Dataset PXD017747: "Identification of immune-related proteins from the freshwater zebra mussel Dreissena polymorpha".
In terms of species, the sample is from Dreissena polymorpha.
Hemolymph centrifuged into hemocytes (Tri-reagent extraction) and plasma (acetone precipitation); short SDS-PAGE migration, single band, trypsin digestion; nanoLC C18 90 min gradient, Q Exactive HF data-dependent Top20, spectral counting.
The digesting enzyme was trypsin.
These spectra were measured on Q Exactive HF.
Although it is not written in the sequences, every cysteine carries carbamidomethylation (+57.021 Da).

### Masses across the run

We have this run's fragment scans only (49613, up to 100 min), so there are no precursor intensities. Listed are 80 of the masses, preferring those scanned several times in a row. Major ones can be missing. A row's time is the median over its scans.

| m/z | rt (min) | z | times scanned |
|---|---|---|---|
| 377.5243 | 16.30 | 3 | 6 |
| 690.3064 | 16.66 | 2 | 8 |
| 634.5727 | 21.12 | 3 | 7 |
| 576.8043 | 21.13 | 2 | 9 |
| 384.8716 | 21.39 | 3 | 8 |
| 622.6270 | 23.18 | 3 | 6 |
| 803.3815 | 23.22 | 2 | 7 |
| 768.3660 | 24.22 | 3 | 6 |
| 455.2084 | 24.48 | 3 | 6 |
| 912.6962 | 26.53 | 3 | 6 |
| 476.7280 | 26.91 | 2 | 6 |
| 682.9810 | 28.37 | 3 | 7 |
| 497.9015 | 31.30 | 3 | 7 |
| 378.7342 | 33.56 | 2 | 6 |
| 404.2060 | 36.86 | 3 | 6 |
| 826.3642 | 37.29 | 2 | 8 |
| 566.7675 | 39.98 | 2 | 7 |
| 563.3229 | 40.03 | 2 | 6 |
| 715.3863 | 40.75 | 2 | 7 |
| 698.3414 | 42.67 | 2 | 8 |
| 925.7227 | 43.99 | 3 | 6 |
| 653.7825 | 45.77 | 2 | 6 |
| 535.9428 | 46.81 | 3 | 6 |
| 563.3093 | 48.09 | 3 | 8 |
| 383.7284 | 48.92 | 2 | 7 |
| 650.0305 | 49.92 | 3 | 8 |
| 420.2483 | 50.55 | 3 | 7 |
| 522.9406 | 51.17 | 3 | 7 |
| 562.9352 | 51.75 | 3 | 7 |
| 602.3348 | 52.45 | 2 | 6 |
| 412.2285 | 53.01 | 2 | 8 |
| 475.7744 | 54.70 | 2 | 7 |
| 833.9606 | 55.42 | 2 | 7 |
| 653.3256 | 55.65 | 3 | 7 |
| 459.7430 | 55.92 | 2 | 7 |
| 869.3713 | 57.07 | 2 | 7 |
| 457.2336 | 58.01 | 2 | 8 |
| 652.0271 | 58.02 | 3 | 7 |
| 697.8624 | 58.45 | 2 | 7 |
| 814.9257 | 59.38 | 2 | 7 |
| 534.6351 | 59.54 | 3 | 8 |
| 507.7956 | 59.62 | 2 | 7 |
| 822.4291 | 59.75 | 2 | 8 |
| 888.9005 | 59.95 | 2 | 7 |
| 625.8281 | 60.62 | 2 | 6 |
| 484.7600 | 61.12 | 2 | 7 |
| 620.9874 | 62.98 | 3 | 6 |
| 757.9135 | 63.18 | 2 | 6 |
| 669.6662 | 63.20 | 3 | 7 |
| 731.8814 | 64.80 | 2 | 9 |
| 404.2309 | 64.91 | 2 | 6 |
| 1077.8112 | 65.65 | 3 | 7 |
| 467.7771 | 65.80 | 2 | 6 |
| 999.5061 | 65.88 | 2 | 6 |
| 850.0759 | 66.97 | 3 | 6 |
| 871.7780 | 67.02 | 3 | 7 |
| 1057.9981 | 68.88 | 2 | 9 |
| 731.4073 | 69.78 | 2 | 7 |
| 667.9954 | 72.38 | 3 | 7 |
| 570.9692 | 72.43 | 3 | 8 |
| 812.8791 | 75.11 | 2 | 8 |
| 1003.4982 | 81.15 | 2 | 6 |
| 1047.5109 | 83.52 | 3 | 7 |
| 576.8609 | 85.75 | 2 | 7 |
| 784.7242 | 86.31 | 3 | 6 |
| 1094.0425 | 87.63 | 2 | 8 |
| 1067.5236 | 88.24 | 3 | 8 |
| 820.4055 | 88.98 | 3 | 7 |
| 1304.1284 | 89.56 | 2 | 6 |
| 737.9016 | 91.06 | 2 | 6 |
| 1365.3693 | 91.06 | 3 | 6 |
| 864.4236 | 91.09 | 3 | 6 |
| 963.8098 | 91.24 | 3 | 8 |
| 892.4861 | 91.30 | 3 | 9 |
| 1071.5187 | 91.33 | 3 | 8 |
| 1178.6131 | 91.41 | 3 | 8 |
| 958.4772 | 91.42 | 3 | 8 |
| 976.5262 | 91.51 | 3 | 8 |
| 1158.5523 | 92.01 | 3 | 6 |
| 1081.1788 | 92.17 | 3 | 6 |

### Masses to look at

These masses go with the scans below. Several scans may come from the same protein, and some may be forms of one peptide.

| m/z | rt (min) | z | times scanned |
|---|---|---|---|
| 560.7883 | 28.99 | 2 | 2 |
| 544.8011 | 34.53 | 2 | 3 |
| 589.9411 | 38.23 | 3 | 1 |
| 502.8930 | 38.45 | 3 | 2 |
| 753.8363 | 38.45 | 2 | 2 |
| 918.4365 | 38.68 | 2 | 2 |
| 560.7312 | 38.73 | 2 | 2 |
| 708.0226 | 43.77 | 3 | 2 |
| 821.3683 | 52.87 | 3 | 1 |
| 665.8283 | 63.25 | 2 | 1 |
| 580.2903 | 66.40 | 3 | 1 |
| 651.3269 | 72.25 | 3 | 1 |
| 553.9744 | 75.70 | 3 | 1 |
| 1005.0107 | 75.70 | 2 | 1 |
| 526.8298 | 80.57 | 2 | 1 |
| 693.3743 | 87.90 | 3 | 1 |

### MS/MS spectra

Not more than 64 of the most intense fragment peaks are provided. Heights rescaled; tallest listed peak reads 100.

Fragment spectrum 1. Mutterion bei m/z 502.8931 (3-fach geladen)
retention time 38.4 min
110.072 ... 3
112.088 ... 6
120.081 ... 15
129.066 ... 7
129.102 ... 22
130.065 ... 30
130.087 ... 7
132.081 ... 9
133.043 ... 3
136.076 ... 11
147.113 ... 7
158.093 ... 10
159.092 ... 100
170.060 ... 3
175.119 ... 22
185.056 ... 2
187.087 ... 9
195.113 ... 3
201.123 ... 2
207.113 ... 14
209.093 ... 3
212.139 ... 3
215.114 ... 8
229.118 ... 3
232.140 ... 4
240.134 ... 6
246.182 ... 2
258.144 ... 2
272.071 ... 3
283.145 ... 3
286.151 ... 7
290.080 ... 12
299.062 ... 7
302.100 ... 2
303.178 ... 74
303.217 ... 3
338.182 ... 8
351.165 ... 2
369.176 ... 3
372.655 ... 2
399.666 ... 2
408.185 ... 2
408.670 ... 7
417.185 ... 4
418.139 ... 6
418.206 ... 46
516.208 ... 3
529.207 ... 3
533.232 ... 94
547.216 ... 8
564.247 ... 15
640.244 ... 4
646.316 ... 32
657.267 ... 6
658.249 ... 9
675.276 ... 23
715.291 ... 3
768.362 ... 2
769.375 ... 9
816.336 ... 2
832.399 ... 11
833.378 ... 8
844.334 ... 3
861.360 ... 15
Proposed peptide: KECEQWLDDAGR
Assignment confidence: very high
Source protein: Uncharacterized protein (DPMN_026950, A0A9D4RET4)
Ion assignments:
  175.12 y1
  232.14 y2
  303.18 y3
  418.21 y4
  533.23 y5
  646.32 y6
  832.40 y7
  258.14 b2
  547.22 b4
  675.28 b5
  861.36 b6
  158.09 y1-NH3
  215.11 y2-NH3
  286.15 y3-NH3
  516.21 y5-NH3
  408.19 y7-NH3++
  240.13 b2-H2O
  529.21 b4-H2O
  657.27 b5-H2O
  658.25 b5-NH3
  844.33 b6-NH3
  129.07 int(AG)
  201.12 int(LD-CO)
  229.12 int(LD)
  272.07 int(EC-H2O)
  290.08 int(EC)
  302.10 int(DDA)
  418.14 int(CEQ)
  112.09 immonium R-NH3
  133.04 immonium C(cam)
  159.09 immonium W

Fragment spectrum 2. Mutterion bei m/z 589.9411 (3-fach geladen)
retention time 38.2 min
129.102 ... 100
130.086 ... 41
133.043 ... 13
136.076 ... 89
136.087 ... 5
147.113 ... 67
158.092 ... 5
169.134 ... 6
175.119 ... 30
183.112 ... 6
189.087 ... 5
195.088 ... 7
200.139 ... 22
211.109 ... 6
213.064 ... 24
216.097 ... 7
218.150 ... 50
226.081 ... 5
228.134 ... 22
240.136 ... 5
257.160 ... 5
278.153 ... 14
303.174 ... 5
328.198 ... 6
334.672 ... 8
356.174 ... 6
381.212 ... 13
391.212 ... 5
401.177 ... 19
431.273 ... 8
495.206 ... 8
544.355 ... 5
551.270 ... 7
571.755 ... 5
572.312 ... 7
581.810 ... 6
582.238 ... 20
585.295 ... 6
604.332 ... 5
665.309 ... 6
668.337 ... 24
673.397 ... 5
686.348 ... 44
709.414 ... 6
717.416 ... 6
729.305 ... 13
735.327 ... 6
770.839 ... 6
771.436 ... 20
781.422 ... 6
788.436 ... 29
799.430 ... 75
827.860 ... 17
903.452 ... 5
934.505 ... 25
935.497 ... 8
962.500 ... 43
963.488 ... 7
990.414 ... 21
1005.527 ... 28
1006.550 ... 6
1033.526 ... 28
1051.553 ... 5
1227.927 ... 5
Proposed peptide: INAAHRN[Deamidated]NFFSGCMK
Assignment confidence: moderate
Other possibilities: INAAHRNN[Deamidated]FFSGCMK (very low)
Positional isomers that this scan does not fully resolve.
Source protein: Uncharacterized protein (DPMN_026950, A0A9D4RET4)
Ion assignments for the leading candidate:
  147.11 y1
  278.15 y2
  495.21 y4
  582.24 y5
  729.31 y6
  990.41 y8
  735.33 y12++
  770.84 y13++
  827.86 y14++
  228.13 b2
  129.10 y1-H2O
  130.09 y1-NH3
  211.11 b2-NH3
  200.14 a2
  133.04 immonium C(cam)

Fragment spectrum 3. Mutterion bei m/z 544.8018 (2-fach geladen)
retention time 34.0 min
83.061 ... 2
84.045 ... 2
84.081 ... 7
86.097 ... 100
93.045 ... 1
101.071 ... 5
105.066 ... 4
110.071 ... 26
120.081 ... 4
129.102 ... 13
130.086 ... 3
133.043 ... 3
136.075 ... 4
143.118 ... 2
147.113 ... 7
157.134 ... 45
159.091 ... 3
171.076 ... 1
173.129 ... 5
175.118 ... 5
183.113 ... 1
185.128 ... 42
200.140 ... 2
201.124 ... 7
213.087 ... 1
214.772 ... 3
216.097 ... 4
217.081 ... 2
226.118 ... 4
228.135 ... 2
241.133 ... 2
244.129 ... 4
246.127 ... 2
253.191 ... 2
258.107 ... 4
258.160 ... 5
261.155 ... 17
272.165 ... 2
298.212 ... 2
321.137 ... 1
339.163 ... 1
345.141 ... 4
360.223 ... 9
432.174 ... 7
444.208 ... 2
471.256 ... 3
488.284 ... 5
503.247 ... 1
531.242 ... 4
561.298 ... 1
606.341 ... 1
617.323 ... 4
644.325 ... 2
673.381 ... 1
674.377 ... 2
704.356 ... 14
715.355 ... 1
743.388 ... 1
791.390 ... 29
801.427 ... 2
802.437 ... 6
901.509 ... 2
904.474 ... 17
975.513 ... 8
Proposed peptide: LALSSEQVNK
Assignment confidence: very high
Source protein: Uncharacterized protein (DPMN_026950, A0A9D4RET4)
Ion assignments:
  147.11 y1
  261.16 y2
  360.22 y3
  488.28 y4
  617.32 y5
  704.36 y6
  791.39 y7
  904.47 y8
  975.51 y9
  185.13 b2
  298.21 b3
  129.10 y1-H2O
  130.09 y1-NH3
  244.13 y2-NH3
  471.26 y4-NH3
  157.13 a2
  173.13 int(LS-CO)
  183.11 int(LS-H2O)
  200.14 int(QV-CO)
  201.12 int(LS)
  217.08 int(SE)
  228.14 int(QV)
  258.11 int(EQ)
  345.14 int(SEQ)
  432.17 int(SSEQ)
  444.21 int(SEQV)
  84.05 immonium E-H2O
  84.08 immonium K-NH3
  86.10 immonium L/I
  101.07 immonium Q

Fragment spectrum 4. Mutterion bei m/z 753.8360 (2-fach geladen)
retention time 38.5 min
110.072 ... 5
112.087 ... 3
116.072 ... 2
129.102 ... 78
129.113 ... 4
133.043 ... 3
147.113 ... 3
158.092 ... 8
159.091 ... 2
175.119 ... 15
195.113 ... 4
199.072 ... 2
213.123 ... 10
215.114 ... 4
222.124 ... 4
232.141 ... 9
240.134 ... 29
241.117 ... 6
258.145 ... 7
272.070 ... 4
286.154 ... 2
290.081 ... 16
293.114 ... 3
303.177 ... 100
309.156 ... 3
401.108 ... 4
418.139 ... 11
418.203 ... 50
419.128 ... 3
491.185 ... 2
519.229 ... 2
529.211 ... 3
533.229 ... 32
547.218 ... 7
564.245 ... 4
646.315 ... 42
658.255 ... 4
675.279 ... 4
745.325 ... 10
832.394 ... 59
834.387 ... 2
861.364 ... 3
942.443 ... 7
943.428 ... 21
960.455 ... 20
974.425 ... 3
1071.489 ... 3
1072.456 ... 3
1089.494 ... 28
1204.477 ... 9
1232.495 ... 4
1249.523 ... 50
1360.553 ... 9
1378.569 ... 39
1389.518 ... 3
Same neutral mass as scan 1, at another charge and at about the same time. The peaks in common include that scan's b6, y1, y2, y3, y4, y5, y6 and y7.
Proposed peptide: KECEQWLDDAGR
Assignment confidence: very high
Source protein: Uncharacterized protein (DPMN_026950, A0A9D4RET4)
Ion assignments:
  175.12 y1
  232.14 y2
  303.18 y3
  418.20 y4
  533.23 y5
  646.32 y6
  832.39 y7
  960.46 y8
  1089.49 y9
  1249.52 y10
  1378.57 y11
  258.15 b2
  547.22 b4
  675.28 b5
  861.36 b6
  1204.48 b9
  158.09 y1-NH3
  215.11 y2-NH3
  286.15 y3-NH3
  942.44 y8-H2O
  943.43 y8-NH3
  1071.49 y9-H2O
  1232.50 y10-NH3
  1360.55 y11-H2O
  240.13 b2-H2O
  241.12 b2-NH3
  529.21 b4-H2O
  658.26 b5-NH3
  745.33 precursor-NH3++
  272.07 int(EC-H2O)
  290.08 int(EC)
  418.14 int(CEQ)
  112.09 immonium R-NH3
  129.11 immonium R
  133.04 immonium C(cam)
  159.09 immonium W

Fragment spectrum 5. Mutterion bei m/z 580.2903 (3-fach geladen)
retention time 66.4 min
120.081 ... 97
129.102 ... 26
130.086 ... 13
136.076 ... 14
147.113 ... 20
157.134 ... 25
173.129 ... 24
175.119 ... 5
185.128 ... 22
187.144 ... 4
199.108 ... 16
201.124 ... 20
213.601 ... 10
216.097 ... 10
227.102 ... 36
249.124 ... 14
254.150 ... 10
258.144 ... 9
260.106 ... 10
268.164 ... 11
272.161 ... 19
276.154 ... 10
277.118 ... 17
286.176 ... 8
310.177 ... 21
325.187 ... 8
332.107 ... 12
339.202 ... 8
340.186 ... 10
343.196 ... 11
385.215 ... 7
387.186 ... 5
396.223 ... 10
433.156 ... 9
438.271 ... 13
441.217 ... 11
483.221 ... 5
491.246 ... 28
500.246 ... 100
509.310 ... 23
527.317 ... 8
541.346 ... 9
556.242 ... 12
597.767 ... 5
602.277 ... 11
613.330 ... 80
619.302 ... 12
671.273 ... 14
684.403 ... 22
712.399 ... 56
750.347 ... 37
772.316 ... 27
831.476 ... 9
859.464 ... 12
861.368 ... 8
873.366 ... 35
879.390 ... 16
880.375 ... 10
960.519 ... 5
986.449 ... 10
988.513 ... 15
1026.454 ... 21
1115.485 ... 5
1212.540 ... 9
Proposed peptide: LATVAAPELTTDDMYK
Assignment confidence: very high
Source protein: Uncharacterized protein (DPMN_026950, A0A9D4RET4)
Ion assignments:
  147.11 y1
  310.18 y2
  441.22 y3
  556.24 y4
  671.27 y5
  772.32 y6
  873.37 y7
  986.45 y8
  1115.49 y9
  1212.54 y10
  185.13 b2
  286.18 b3
  527.32 b6
  129.10 y1-H2O
  130.09 y1-NH3
  597.77 y10-H2O++
  268.16 b3-H2O
  438.27 b5-H2O
  509.31 b6-H2O
  157.13 a2
  254.15 int(ATV-H2O)
  272.16 int(ATV)
  332.11 int(TDD)
  339.20 int(VAAP)
  340.19 int(PEL)
  343.20 int(ATVA)
  433.16 int(TTDD)
  136.08 immonium Y

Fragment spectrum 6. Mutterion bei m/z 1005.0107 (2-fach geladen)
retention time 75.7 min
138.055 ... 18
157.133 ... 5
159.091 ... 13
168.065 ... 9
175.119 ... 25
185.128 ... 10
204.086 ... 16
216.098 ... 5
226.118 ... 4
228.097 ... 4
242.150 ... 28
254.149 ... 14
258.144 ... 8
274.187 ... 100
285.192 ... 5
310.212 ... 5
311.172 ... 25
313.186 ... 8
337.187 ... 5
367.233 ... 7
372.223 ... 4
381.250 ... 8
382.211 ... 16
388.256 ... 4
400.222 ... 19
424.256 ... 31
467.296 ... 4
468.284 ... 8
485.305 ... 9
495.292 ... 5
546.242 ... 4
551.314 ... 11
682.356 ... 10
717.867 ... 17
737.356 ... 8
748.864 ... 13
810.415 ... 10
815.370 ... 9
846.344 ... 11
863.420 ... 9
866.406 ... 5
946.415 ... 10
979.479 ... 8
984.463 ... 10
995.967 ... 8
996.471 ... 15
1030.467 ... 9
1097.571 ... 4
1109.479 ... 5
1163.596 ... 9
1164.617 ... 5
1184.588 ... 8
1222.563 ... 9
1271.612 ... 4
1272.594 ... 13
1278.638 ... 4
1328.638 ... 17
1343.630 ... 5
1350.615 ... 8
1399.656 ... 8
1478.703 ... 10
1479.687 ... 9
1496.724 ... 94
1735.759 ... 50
Proposed peptide: unknown

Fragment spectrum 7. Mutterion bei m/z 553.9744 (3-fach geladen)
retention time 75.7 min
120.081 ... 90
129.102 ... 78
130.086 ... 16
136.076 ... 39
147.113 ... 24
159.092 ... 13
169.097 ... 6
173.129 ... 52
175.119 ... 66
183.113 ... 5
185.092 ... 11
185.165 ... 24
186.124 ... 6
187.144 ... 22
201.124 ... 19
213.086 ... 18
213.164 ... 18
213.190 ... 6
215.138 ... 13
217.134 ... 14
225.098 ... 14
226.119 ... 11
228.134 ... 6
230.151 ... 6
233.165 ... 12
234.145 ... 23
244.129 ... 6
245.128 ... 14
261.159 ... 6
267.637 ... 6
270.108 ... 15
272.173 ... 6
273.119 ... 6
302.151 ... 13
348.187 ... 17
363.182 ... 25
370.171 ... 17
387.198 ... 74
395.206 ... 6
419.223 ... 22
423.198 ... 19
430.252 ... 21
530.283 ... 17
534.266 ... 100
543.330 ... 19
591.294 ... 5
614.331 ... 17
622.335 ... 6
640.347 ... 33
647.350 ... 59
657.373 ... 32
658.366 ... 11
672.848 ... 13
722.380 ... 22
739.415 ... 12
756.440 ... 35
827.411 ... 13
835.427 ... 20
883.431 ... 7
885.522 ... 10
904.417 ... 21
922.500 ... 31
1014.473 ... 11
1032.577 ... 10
Proposed peptide: SLLTKLVPTDLDGMR picked at isotope +1
Assignment confidence: low
Source protein: Uncharacterized protein (DPMN_026950, A0A9D4RET4), if the peptide is right
Ion assignments:
  175.12 y1
  363.18 y3
  591.29 y5
  904.42 y8
  201.12 b2
  272.17 b5++
  614.33 y11-NH3++
  183.11 b2-H2O
  173.13 a2

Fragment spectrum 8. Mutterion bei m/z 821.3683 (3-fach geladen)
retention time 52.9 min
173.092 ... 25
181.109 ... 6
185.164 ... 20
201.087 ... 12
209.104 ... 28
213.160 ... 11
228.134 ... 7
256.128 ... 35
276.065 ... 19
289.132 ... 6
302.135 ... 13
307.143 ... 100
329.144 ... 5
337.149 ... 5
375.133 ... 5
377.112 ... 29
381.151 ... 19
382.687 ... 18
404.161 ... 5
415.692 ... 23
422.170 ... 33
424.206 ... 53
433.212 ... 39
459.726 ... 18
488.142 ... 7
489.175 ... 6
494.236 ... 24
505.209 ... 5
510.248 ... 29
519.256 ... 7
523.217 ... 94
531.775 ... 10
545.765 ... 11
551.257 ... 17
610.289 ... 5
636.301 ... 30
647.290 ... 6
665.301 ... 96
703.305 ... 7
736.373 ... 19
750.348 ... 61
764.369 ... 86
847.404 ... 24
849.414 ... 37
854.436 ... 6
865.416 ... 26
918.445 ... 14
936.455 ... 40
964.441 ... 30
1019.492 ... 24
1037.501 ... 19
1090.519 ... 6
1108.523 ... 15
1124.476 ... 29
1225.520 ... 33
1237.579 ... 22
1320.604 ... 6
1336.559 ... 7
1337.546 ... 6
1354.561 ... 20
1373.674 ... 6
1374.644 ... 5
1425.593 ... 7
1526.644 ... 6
Proposed peptide: HAGDLGNVTATAETCDVNITDCK
Assignment confidence: very high
Source protein: Superoxide dismutase [Cu-Zn] (DPMN_042836, A0A9D4CZC2)
Ion assignments:
  307.14 y2
  422.17 y3
  523.22 y4
  636.30 y5
  750.35 y6
  849.41 y7
  964.44 y8
  1124.48 y9
  1225.52 y10
  1354.56 y11
  1425.59 y12
  1526.64 y13
  209.10 b2
  381.15 b4
  494.24 b5
  551.26 b6
  665.30 b7
  764.37 b8
  382.69 b8++
  865.42 b9
  433.21 b9++
  936.46 b10
  1037.50 b11
  519.26 b11++
  1237.58 b13
  289.13 y2-H2O
  404.16 y3-H2O
  505.21 y4-H2O
  1336.56 y11-H2O
  1337.55 y11-NH3
  647.29 b7-H2O
  847.40 b9-H2O
  424.21 b9-H2O++
  918.45 b10-H2O
  459.73 b10-H2O++
  1019.49 b11-H2O
  510.25 b11-H2O++
  1090.52 b12-H2O
  545.77 b12-H2O++
  610.29 b13-H2O++
  181.11 a2
  736.37 a8
  173.09 int(TA)
  201.09 int(AE)
  228.13 int(NI)
  276.07 int(CD)
  302.14 int(TAE)
  329.14 int(DVN)
  375.13 int(CDV)
  377.11 int(TCD)
  489.18 int(CDVN)

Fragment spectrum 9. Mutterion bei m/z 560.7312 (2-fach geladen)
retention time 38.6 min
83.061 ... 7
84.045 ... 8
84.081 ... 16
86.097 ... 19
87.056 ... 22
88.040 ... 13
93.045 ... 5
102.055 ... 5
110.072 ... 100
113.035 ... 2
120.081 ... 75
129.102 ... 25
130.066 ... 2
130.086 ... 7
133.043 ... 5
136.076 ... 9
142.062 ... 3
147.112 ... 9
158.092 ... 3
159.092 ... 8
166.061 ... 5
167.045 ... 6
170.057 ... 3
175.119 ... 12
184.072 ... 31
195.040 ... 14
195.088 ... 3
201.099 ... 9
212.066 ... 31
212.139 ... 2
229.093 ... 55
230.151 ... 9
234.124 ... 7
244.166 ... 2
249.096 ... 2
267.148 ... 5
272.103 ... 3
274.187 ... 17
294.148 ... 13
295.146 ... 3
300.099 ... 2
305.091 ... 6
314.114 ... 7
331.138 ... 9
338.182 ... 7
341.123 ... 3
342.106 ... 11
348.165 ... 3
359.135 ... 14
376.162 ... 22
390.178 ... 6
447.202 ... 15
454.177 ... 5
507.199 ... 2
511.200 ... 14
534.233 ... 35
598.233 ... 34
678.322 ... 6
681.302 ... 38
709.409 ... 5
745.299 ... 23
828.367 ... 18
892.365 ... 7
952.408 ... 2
Proposed peptide: NNFFSGCM[Oxidation]K
Assignment confidence: very high
Source protein: Uncharacterized protein (DPMN_026950, A0A9D4RET4)
Ion assignments:
  147.11 y1
  294.15 y2
  454.18 y3
  511.20 y4
  598.23 y5
  745.30 y6
  892.37 y7
  229.09 b2
  376.16 b3
  129.10 y1-H2O
  130.09 y1-NH3
  230.15 y2-CH4SO
  390.18 y3-CH4SO
  447.20 y4-CH4SO
  534.23 y5-CH4SO
  681.30 y6-CH4SO
  828.37 y7-CH4SO
  212.07 b2-NH3
  359.14 b3-NH3
  87.06 a1
  201.10 a2
  348.17 a3
  305.09 int(SGC)
  84.08 immonium K-NH3
  120.08 immonium F
  133.04 immonium C(cam)

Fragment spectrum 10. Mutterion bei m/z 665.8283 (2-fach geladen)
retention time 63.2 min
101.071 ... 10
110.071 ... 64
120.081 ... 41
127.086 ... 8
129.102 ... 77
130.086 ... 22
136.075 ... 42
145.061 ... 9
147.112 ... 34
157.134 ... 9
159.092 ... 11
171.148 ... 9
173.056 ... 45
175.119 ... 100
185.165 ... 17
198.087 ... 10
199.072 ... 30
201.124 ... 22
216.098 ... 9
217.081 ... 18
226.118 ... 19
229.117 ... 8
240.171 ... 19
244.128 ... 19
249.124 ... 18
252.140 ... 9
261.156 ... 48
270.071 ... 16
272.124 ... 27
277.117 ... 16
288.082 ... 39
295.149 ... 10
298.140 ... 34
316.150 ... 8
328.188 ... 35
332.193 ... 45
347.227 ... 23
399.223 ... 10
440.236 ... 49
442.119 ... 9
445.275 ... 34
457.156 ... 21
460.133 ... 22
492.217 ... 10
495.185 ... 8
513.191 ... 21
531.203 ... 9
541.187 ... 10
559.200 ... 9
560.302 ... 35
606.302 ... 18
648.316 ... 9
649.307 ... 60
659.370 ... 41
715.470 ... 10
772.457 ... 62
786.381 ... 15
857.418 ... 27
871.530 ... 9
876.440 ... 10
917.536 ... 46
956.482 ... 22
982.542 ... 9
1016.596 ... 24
Proposed peptide: DGDDGVIVDIANK
Assignment confidence: very high
Source protein: Serpin domain-containing protein (DPMN_160153, A0A9D4INI1)
Ion assignments:
  147.11 y1
  261.16 y2
  332.19 y3
  445.28 y4
  560.30 y5
  659.37 y6
  772.46 y7
  871.53 y8
  173.06 b2
  288.08 b3
  460.13 b5
  559.20 b6
  129.10 y1-H2O
  130.09 y1-NH3
  244.13 y2-NH3
  270.07 b3-H2O
  442.12 b5-H2O
  541.19 b6-H2O
  145.06 a2
  531.20 a6
  272.12 int(DGV)
  328.19 int(IVD)
  399.22 int(VDIA)

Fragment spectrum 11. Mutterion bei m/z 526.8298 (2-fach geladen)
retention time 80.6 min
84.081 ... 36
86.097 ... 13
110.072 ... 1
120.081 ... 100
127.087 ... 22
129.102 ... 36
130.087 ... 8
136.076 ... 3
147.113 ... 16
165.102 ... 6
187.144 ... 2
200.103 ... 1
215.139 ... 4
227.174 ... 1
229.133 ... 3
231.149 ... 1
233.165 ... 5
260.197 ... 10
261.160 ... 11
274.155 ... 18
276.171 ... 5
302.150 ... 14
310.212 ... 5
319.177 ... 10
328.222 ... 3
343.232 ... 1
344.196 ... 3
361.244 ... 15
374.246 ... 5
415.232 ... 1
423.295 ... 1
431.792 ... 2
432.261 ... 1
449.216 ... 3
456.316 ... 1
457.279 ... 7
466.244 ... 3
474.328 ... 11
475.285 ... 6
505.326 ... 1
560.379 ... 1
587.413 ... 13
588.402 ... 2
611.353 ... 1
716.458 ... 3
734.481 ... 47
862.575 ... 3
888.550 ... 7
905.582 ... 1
Proposed peptide: FK[Carbamyl]FLLTLK
Assignment confidence: moderate
Other possibilities: [Carbamyl]-FKFLLTLK (very low)
Positional isomers that this scan does not fully resolve.
Source protein: Uncharacterized protein (DPMN_026950, A0A9D4RET4)
Ion assignments for the leading candidate:
  147.11 y1
  260.20 y2
  361.24 y3
  474.33 y4
  587.41 y5
  734.48 y6
  905.58 y7
  319.18 b2
  466.24 b3
  129.10 y1-H2O
  130.09 y1-NH3
  343.23 y3-H2O
  456.32 y4-H2O
  302.15 b2-NH3
  449.22 b3-NH3
  187.14 int(LT-CO)
  215.14 int(LT)
  227.17 int(LL)
  233.17 int(FL-CO)
  261.16 int(FL)
  310.21 int(LLT-H2O)
  328.22 int(LLT)
  374.25 int(FLL)
  432.26 int(K[Carbamyl]FL)
  84.08 immonium K-NH3
  86.10 immonium L/I
  120.08 immonium F

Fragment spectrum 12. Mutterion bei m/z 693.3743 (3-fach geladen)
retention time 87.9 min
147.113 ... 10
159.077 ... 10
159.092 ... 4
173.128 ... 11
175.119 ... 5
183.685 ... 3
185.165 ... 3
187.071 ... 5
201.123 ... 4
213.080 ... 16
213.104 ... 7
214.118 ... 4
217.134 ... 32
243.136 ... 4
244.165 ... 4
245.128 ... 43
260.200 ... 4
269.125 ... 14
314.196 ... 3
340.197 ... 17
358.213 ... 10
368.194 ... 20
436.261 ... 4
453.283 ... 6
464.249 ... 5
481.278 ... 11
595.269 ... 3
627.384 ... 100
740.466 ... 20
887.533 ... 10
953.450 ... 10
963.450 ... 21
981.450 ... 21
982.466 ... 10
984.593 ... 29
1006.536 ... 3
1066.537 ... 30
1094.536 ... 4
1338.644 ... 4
Proposed peptide: DAIEGITTASIPFIPGNVLK plus a sodium ion in place of a proton (+21.982 Da), site not determined
Assignment confidence: low
Source protein: Uncharacterized protein (DPMN_026950, A0A9D4RET4), if the peptide is right
Ion assignments:
  147.11 y1
  260.20 y2
  627.38 y6
  314.20 y6++
  740.47 y7
  887.53 y8
  984.59 y9
  187.07 b2
  981.45 b10
  1094.54 b11
  1338.64 b13
  963.45 b10-H2O
  159.08 a2
  953.45 a10
  1066.54 a11
  173.13 int(SI-CO)
  201.12 int(SI)
  214.12 int(NV)
  217.13 int(PF-CO)
  245.13 int(PF)
  269.13 int(PGN)
  358.21 int(IPF)
  368.19 int(PGNV)
  481.28 int(PGNVL)

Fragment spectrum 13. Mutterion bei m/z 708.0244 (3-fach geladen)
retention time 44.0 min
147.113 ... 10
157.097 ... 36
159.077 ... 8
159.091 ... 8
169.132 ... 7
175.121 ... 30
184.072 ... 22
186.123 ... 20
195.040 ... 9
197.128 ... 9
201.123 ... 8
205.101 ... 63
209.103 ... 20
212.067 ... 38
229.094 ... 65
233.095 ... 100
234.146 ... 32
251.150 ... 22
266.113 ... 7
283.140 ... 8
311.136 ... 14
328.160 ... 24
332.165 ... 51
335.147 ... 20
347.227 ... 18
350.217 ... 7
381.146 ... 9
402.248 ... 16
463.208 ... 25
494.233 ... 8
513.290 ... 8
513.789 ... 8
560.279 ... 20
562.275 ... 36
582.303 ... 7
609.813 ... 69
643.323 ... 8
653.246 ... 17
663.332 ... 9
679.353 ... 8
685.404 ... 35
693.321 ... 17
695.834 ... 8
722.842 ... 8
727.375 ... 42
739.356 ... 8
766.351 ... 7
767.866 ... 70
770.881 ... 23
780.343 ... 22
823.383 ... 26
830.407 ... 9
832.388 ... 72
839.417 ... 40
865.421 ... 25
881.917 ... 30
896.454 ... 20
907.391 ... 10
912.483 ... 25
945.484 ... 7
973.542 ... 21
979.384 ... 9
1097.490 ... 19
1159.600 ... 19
Proposed peptide: TMVIHADVDDLGKGGHELSK
Assignment confidence: very high
Source protein: Superoxide dismutase [Cu-Zn] (DPMN_042836, A0A9D4CZC2)
Ion assignments:
  147.11 y1
  234.15 y2
  347.23 y3
  727.38 y7
  912.48 y9
  513.29 y10++
  770.88 y15++
  839.42 y16++
  945.48 y18++
  233.10 b2
  332.17 b3
  582.30 b5
  1097.49 b10
  830.41 y16-H2O++
  205.10 a2
  350.22 int(VIH)
  513.79 y10++ 13C

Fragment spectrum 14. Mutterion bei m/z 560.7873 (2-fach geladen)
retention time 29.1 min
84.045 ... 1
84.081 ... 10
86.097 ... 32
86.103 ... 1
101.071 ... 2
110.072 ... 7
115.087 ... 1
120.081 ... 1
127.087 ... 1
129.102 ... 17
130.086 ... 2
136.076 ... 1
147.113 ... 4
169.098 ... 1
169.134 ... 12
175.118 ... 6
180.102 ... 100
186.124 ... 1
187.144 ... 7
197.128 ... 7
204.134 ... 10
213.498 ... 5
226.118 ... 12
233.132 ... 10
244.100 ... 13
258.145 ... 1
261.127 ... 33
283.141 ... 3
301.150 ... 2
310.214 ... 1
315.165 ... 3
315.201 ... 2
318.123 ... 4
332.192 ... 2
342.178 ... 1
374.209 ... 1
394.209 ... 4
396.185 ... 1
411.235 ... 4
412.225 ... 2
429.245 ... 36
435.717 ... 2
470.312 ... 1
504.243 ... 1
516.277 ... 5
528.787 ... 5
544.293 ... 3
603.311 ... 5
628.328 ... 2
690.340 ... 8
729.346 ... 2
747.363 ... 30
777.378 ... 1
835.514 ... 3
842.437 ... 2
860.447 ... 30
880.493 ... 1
Proposed peptide: LM[Oxidation]LGSSSPQGK
Assignment confidence: moderate
Ion assignments:
  147.11 y1
  204.13 y2
  332.19 y3
  429.25 y4
  516.28 y5
  603.31 y6
  690.34 y7
  747.36 y8
  860.45 y9
  504.24 y10++
  261.13 b2
  374.21 b3
  129.10 y1-H2O
  130.09 y1-NH3
  186.12 y2-H2O
  315.17 y3-NH3
  411.24 y4-H2O
  729.35 y8-H2O
  842.44 y9-H2O
  197.13 b2-CH4SO
  310.21 b3-CH4SO
  628.33 b7-CH4SO
  233.13 a2
  528.79 precursor-CH4SO++
  226.12 int(PQ)
  258.15 int(LGS)
  283.14 int(PQG)
  84.05 immonium Q-NH3
  84.08 immonium K-NH3
  86.10 immonium L/I
  101.07 immonium Q

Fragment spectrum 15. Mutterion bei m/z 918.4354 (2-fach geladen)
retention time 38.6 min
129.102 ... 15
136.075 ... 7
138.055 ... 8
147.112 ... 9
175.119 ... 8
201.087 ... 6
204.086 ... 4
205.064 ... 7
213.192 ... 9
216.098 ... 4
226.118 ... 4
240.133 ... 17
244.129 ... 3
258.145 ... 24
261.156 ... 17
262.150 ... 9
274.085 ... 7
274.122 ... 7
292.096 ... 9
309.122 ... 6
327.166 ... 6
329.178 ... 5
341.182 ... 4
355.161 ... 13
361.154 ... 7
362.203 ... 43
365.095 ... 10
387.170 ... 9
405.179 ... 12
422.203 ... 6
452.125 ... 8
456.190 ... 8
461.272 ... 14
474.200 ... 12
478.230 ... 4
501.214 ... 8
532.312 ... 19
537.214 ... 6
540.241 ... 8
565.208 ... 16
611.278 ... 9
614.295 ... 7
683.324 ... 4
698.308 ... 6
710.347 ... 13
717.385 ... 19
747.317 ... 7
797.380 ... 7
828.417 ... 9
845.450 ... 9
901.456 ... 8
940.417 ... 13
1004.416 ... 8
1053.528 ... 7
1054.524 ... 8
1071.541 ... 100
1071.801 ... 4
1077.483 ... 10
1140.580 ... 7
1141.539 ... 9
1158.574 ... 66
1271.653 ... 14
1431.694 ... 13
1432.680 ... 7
Proposed peptide: LSGM[Oxidation]CLSPEQGQAVTNK
Assignment confidence: very high
Source protein: Uncharacterized protein (DPMN_026950, A0A9D4RET4)
Ion assignments:
  147.11 y1
  261.16 y2
  362.20 y3
  461.27 y4
  532.31 y5
  717.39 y7
  845.45 y8
  1071.54 y10
  1158.57 y11
  1271.65 y12
  1431.69 y13
  258.15 b3
  405.18 b4
  565.21 b5
  129.10 y1-H2O
  244.13 y2-NH3
  828.42 y8-NH3
  1053.53 y10-H2O
  1054.52 y10-NH3
  1141.54 y11-NH3
  240.13 b3-H2O
  341.18 b4-CH4SO
  387.17 b4-H2O
  501.21 b5-CH4SO
  614.30 b6-CH4SO
  747.32 b7-H2O
  537.21 a5
  205.06 int(GM[Oxidation])
  216.10 int(TN)
  274.09 int(SGM[Oxidation]-H2O)
  274.12 int(CL)
  292.10 int(SGM[Oxidation])
  355.16 int(PEQ)
  361.15 int(CLS)
  365.10 int(GM[Oxidation]C)
  452.13 int(SGM[Oxidation]C)
  540.24 int(PEQGQ)
  611.28 int(PEQGQA)

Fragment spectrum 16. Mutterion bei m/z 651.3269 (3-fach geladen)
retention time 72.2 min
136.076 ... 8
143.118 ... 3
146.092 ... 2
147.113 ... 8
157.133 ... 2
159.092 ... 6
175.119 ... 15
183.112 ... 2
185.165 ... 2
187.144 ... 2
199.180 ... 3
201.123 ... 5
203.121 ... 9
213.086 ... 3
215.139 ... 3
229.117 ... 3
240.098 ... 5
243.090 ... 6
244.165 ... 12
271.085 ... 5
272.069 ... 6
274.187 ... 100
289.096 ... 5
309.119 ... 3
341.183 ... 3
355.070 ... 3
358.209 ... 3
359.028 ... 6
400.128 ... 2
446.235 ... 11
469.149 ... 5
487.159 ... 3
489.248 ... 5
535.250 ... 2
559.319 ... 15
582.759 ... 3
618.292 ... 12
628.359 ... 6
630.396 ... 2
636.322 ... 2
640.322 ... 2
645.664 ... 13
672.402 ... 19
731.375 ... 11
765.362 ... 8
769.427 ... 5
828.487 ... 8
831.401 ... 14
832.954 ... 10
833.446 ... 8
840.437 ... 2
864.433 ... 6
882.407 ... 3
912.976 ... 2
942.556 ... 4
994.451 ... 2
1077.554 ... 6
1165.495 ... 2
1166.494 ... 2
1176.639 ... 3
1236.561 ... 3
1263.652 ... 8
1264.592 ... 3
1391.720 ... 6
Proposed peptide: unknown

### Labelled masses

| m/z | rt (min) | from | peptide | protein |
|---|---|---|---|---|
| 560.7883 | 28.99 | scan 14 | LM[Oxidation]LGSSSPQGK (uncertain) | - |
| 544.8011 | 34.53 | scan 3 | LALSSEQVNK | Uncharacterized protein (A0A9D4RET4) |
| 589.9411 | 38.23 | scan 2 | INAAHRN[Deamidated]NFFSGCMK (site uncertain) | Uncharacterized protein (A0A9D4RET4) |
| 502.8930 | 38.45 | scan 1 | KECEQWLDDAGR | Uncharacterized protein (A0A9D4RET4) |
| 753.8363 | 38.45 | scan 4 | KECEQWLDDAGR | Uncharacterized protein (A0A9D4RET4) |
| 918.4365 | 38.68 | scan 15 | LSGM[Oxidation]CLSPEQGQAVTNK | Uncharacterized protein (A0A9D4RET4) |
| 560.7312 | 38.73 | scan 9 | NNFFSGCM[Oxidation]K | Uncharacterized protein (A0A9D4RET4) |
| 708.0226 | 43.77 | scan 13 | TMVIHADVDDLGKGGHELSK | Superoxide dismutase [Cu-Zn] (A0A9D4CZC2) |
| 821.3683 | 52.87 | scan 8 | HAGDLGNVTATAETCDVNITDCK | Superoxide dismutase [Cu-Zn] (A0A9D4CZC2) |
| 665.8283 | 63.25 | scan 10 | DGDDGVIVDIANK | Serpin domain-containing protein (A0A9D4INI1) |
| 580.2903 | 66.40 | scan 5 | LATVAAPELTTDDMYK | Uncharacterized protein (A0A9D4RET4) |
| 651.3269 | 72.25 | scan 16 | no label | - |
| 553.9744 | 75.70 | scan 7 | SLLTKLVPTDLDGMR picked at isotope +1 (only a guess) | Uncharacterized protein (A0A9D4RET4), if the peptide is right |
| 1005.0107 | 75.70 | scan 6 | no label | - |
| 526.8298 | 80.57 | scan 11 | FK[Carbamyl]FLLTLK (site uncertain) | Uncharacterized protein (A0A9D4RET4) |
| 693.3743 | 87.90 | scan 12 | DAIEGITTASIPFIPGNVLK with a sodium ion in place of a proton (+21.982 Da) (unlocalised) (only a guess) | Uncharacterized protein (A0A9D4RET4), if the peptide is right |

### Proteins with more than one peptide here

- Scans 1, 2, 3, 4, 5, 9, 11 and 15: 7 peptides of Uncharacterized protein (DPMN_026950, A0A9D4RET4). These scans cover residues 28-42, 87-119, 163-174, 182-189 and 467-476 of its 621 residues. Scans 7 and 12 may belong here too.
- Scans 8 and 13: 2 peptides of Superoxide dismutase [Cu-Zn] (DPMN_042836, A0A9D4CZC2). These scans cover residues 81-103 and 116-135 of its 153 residues.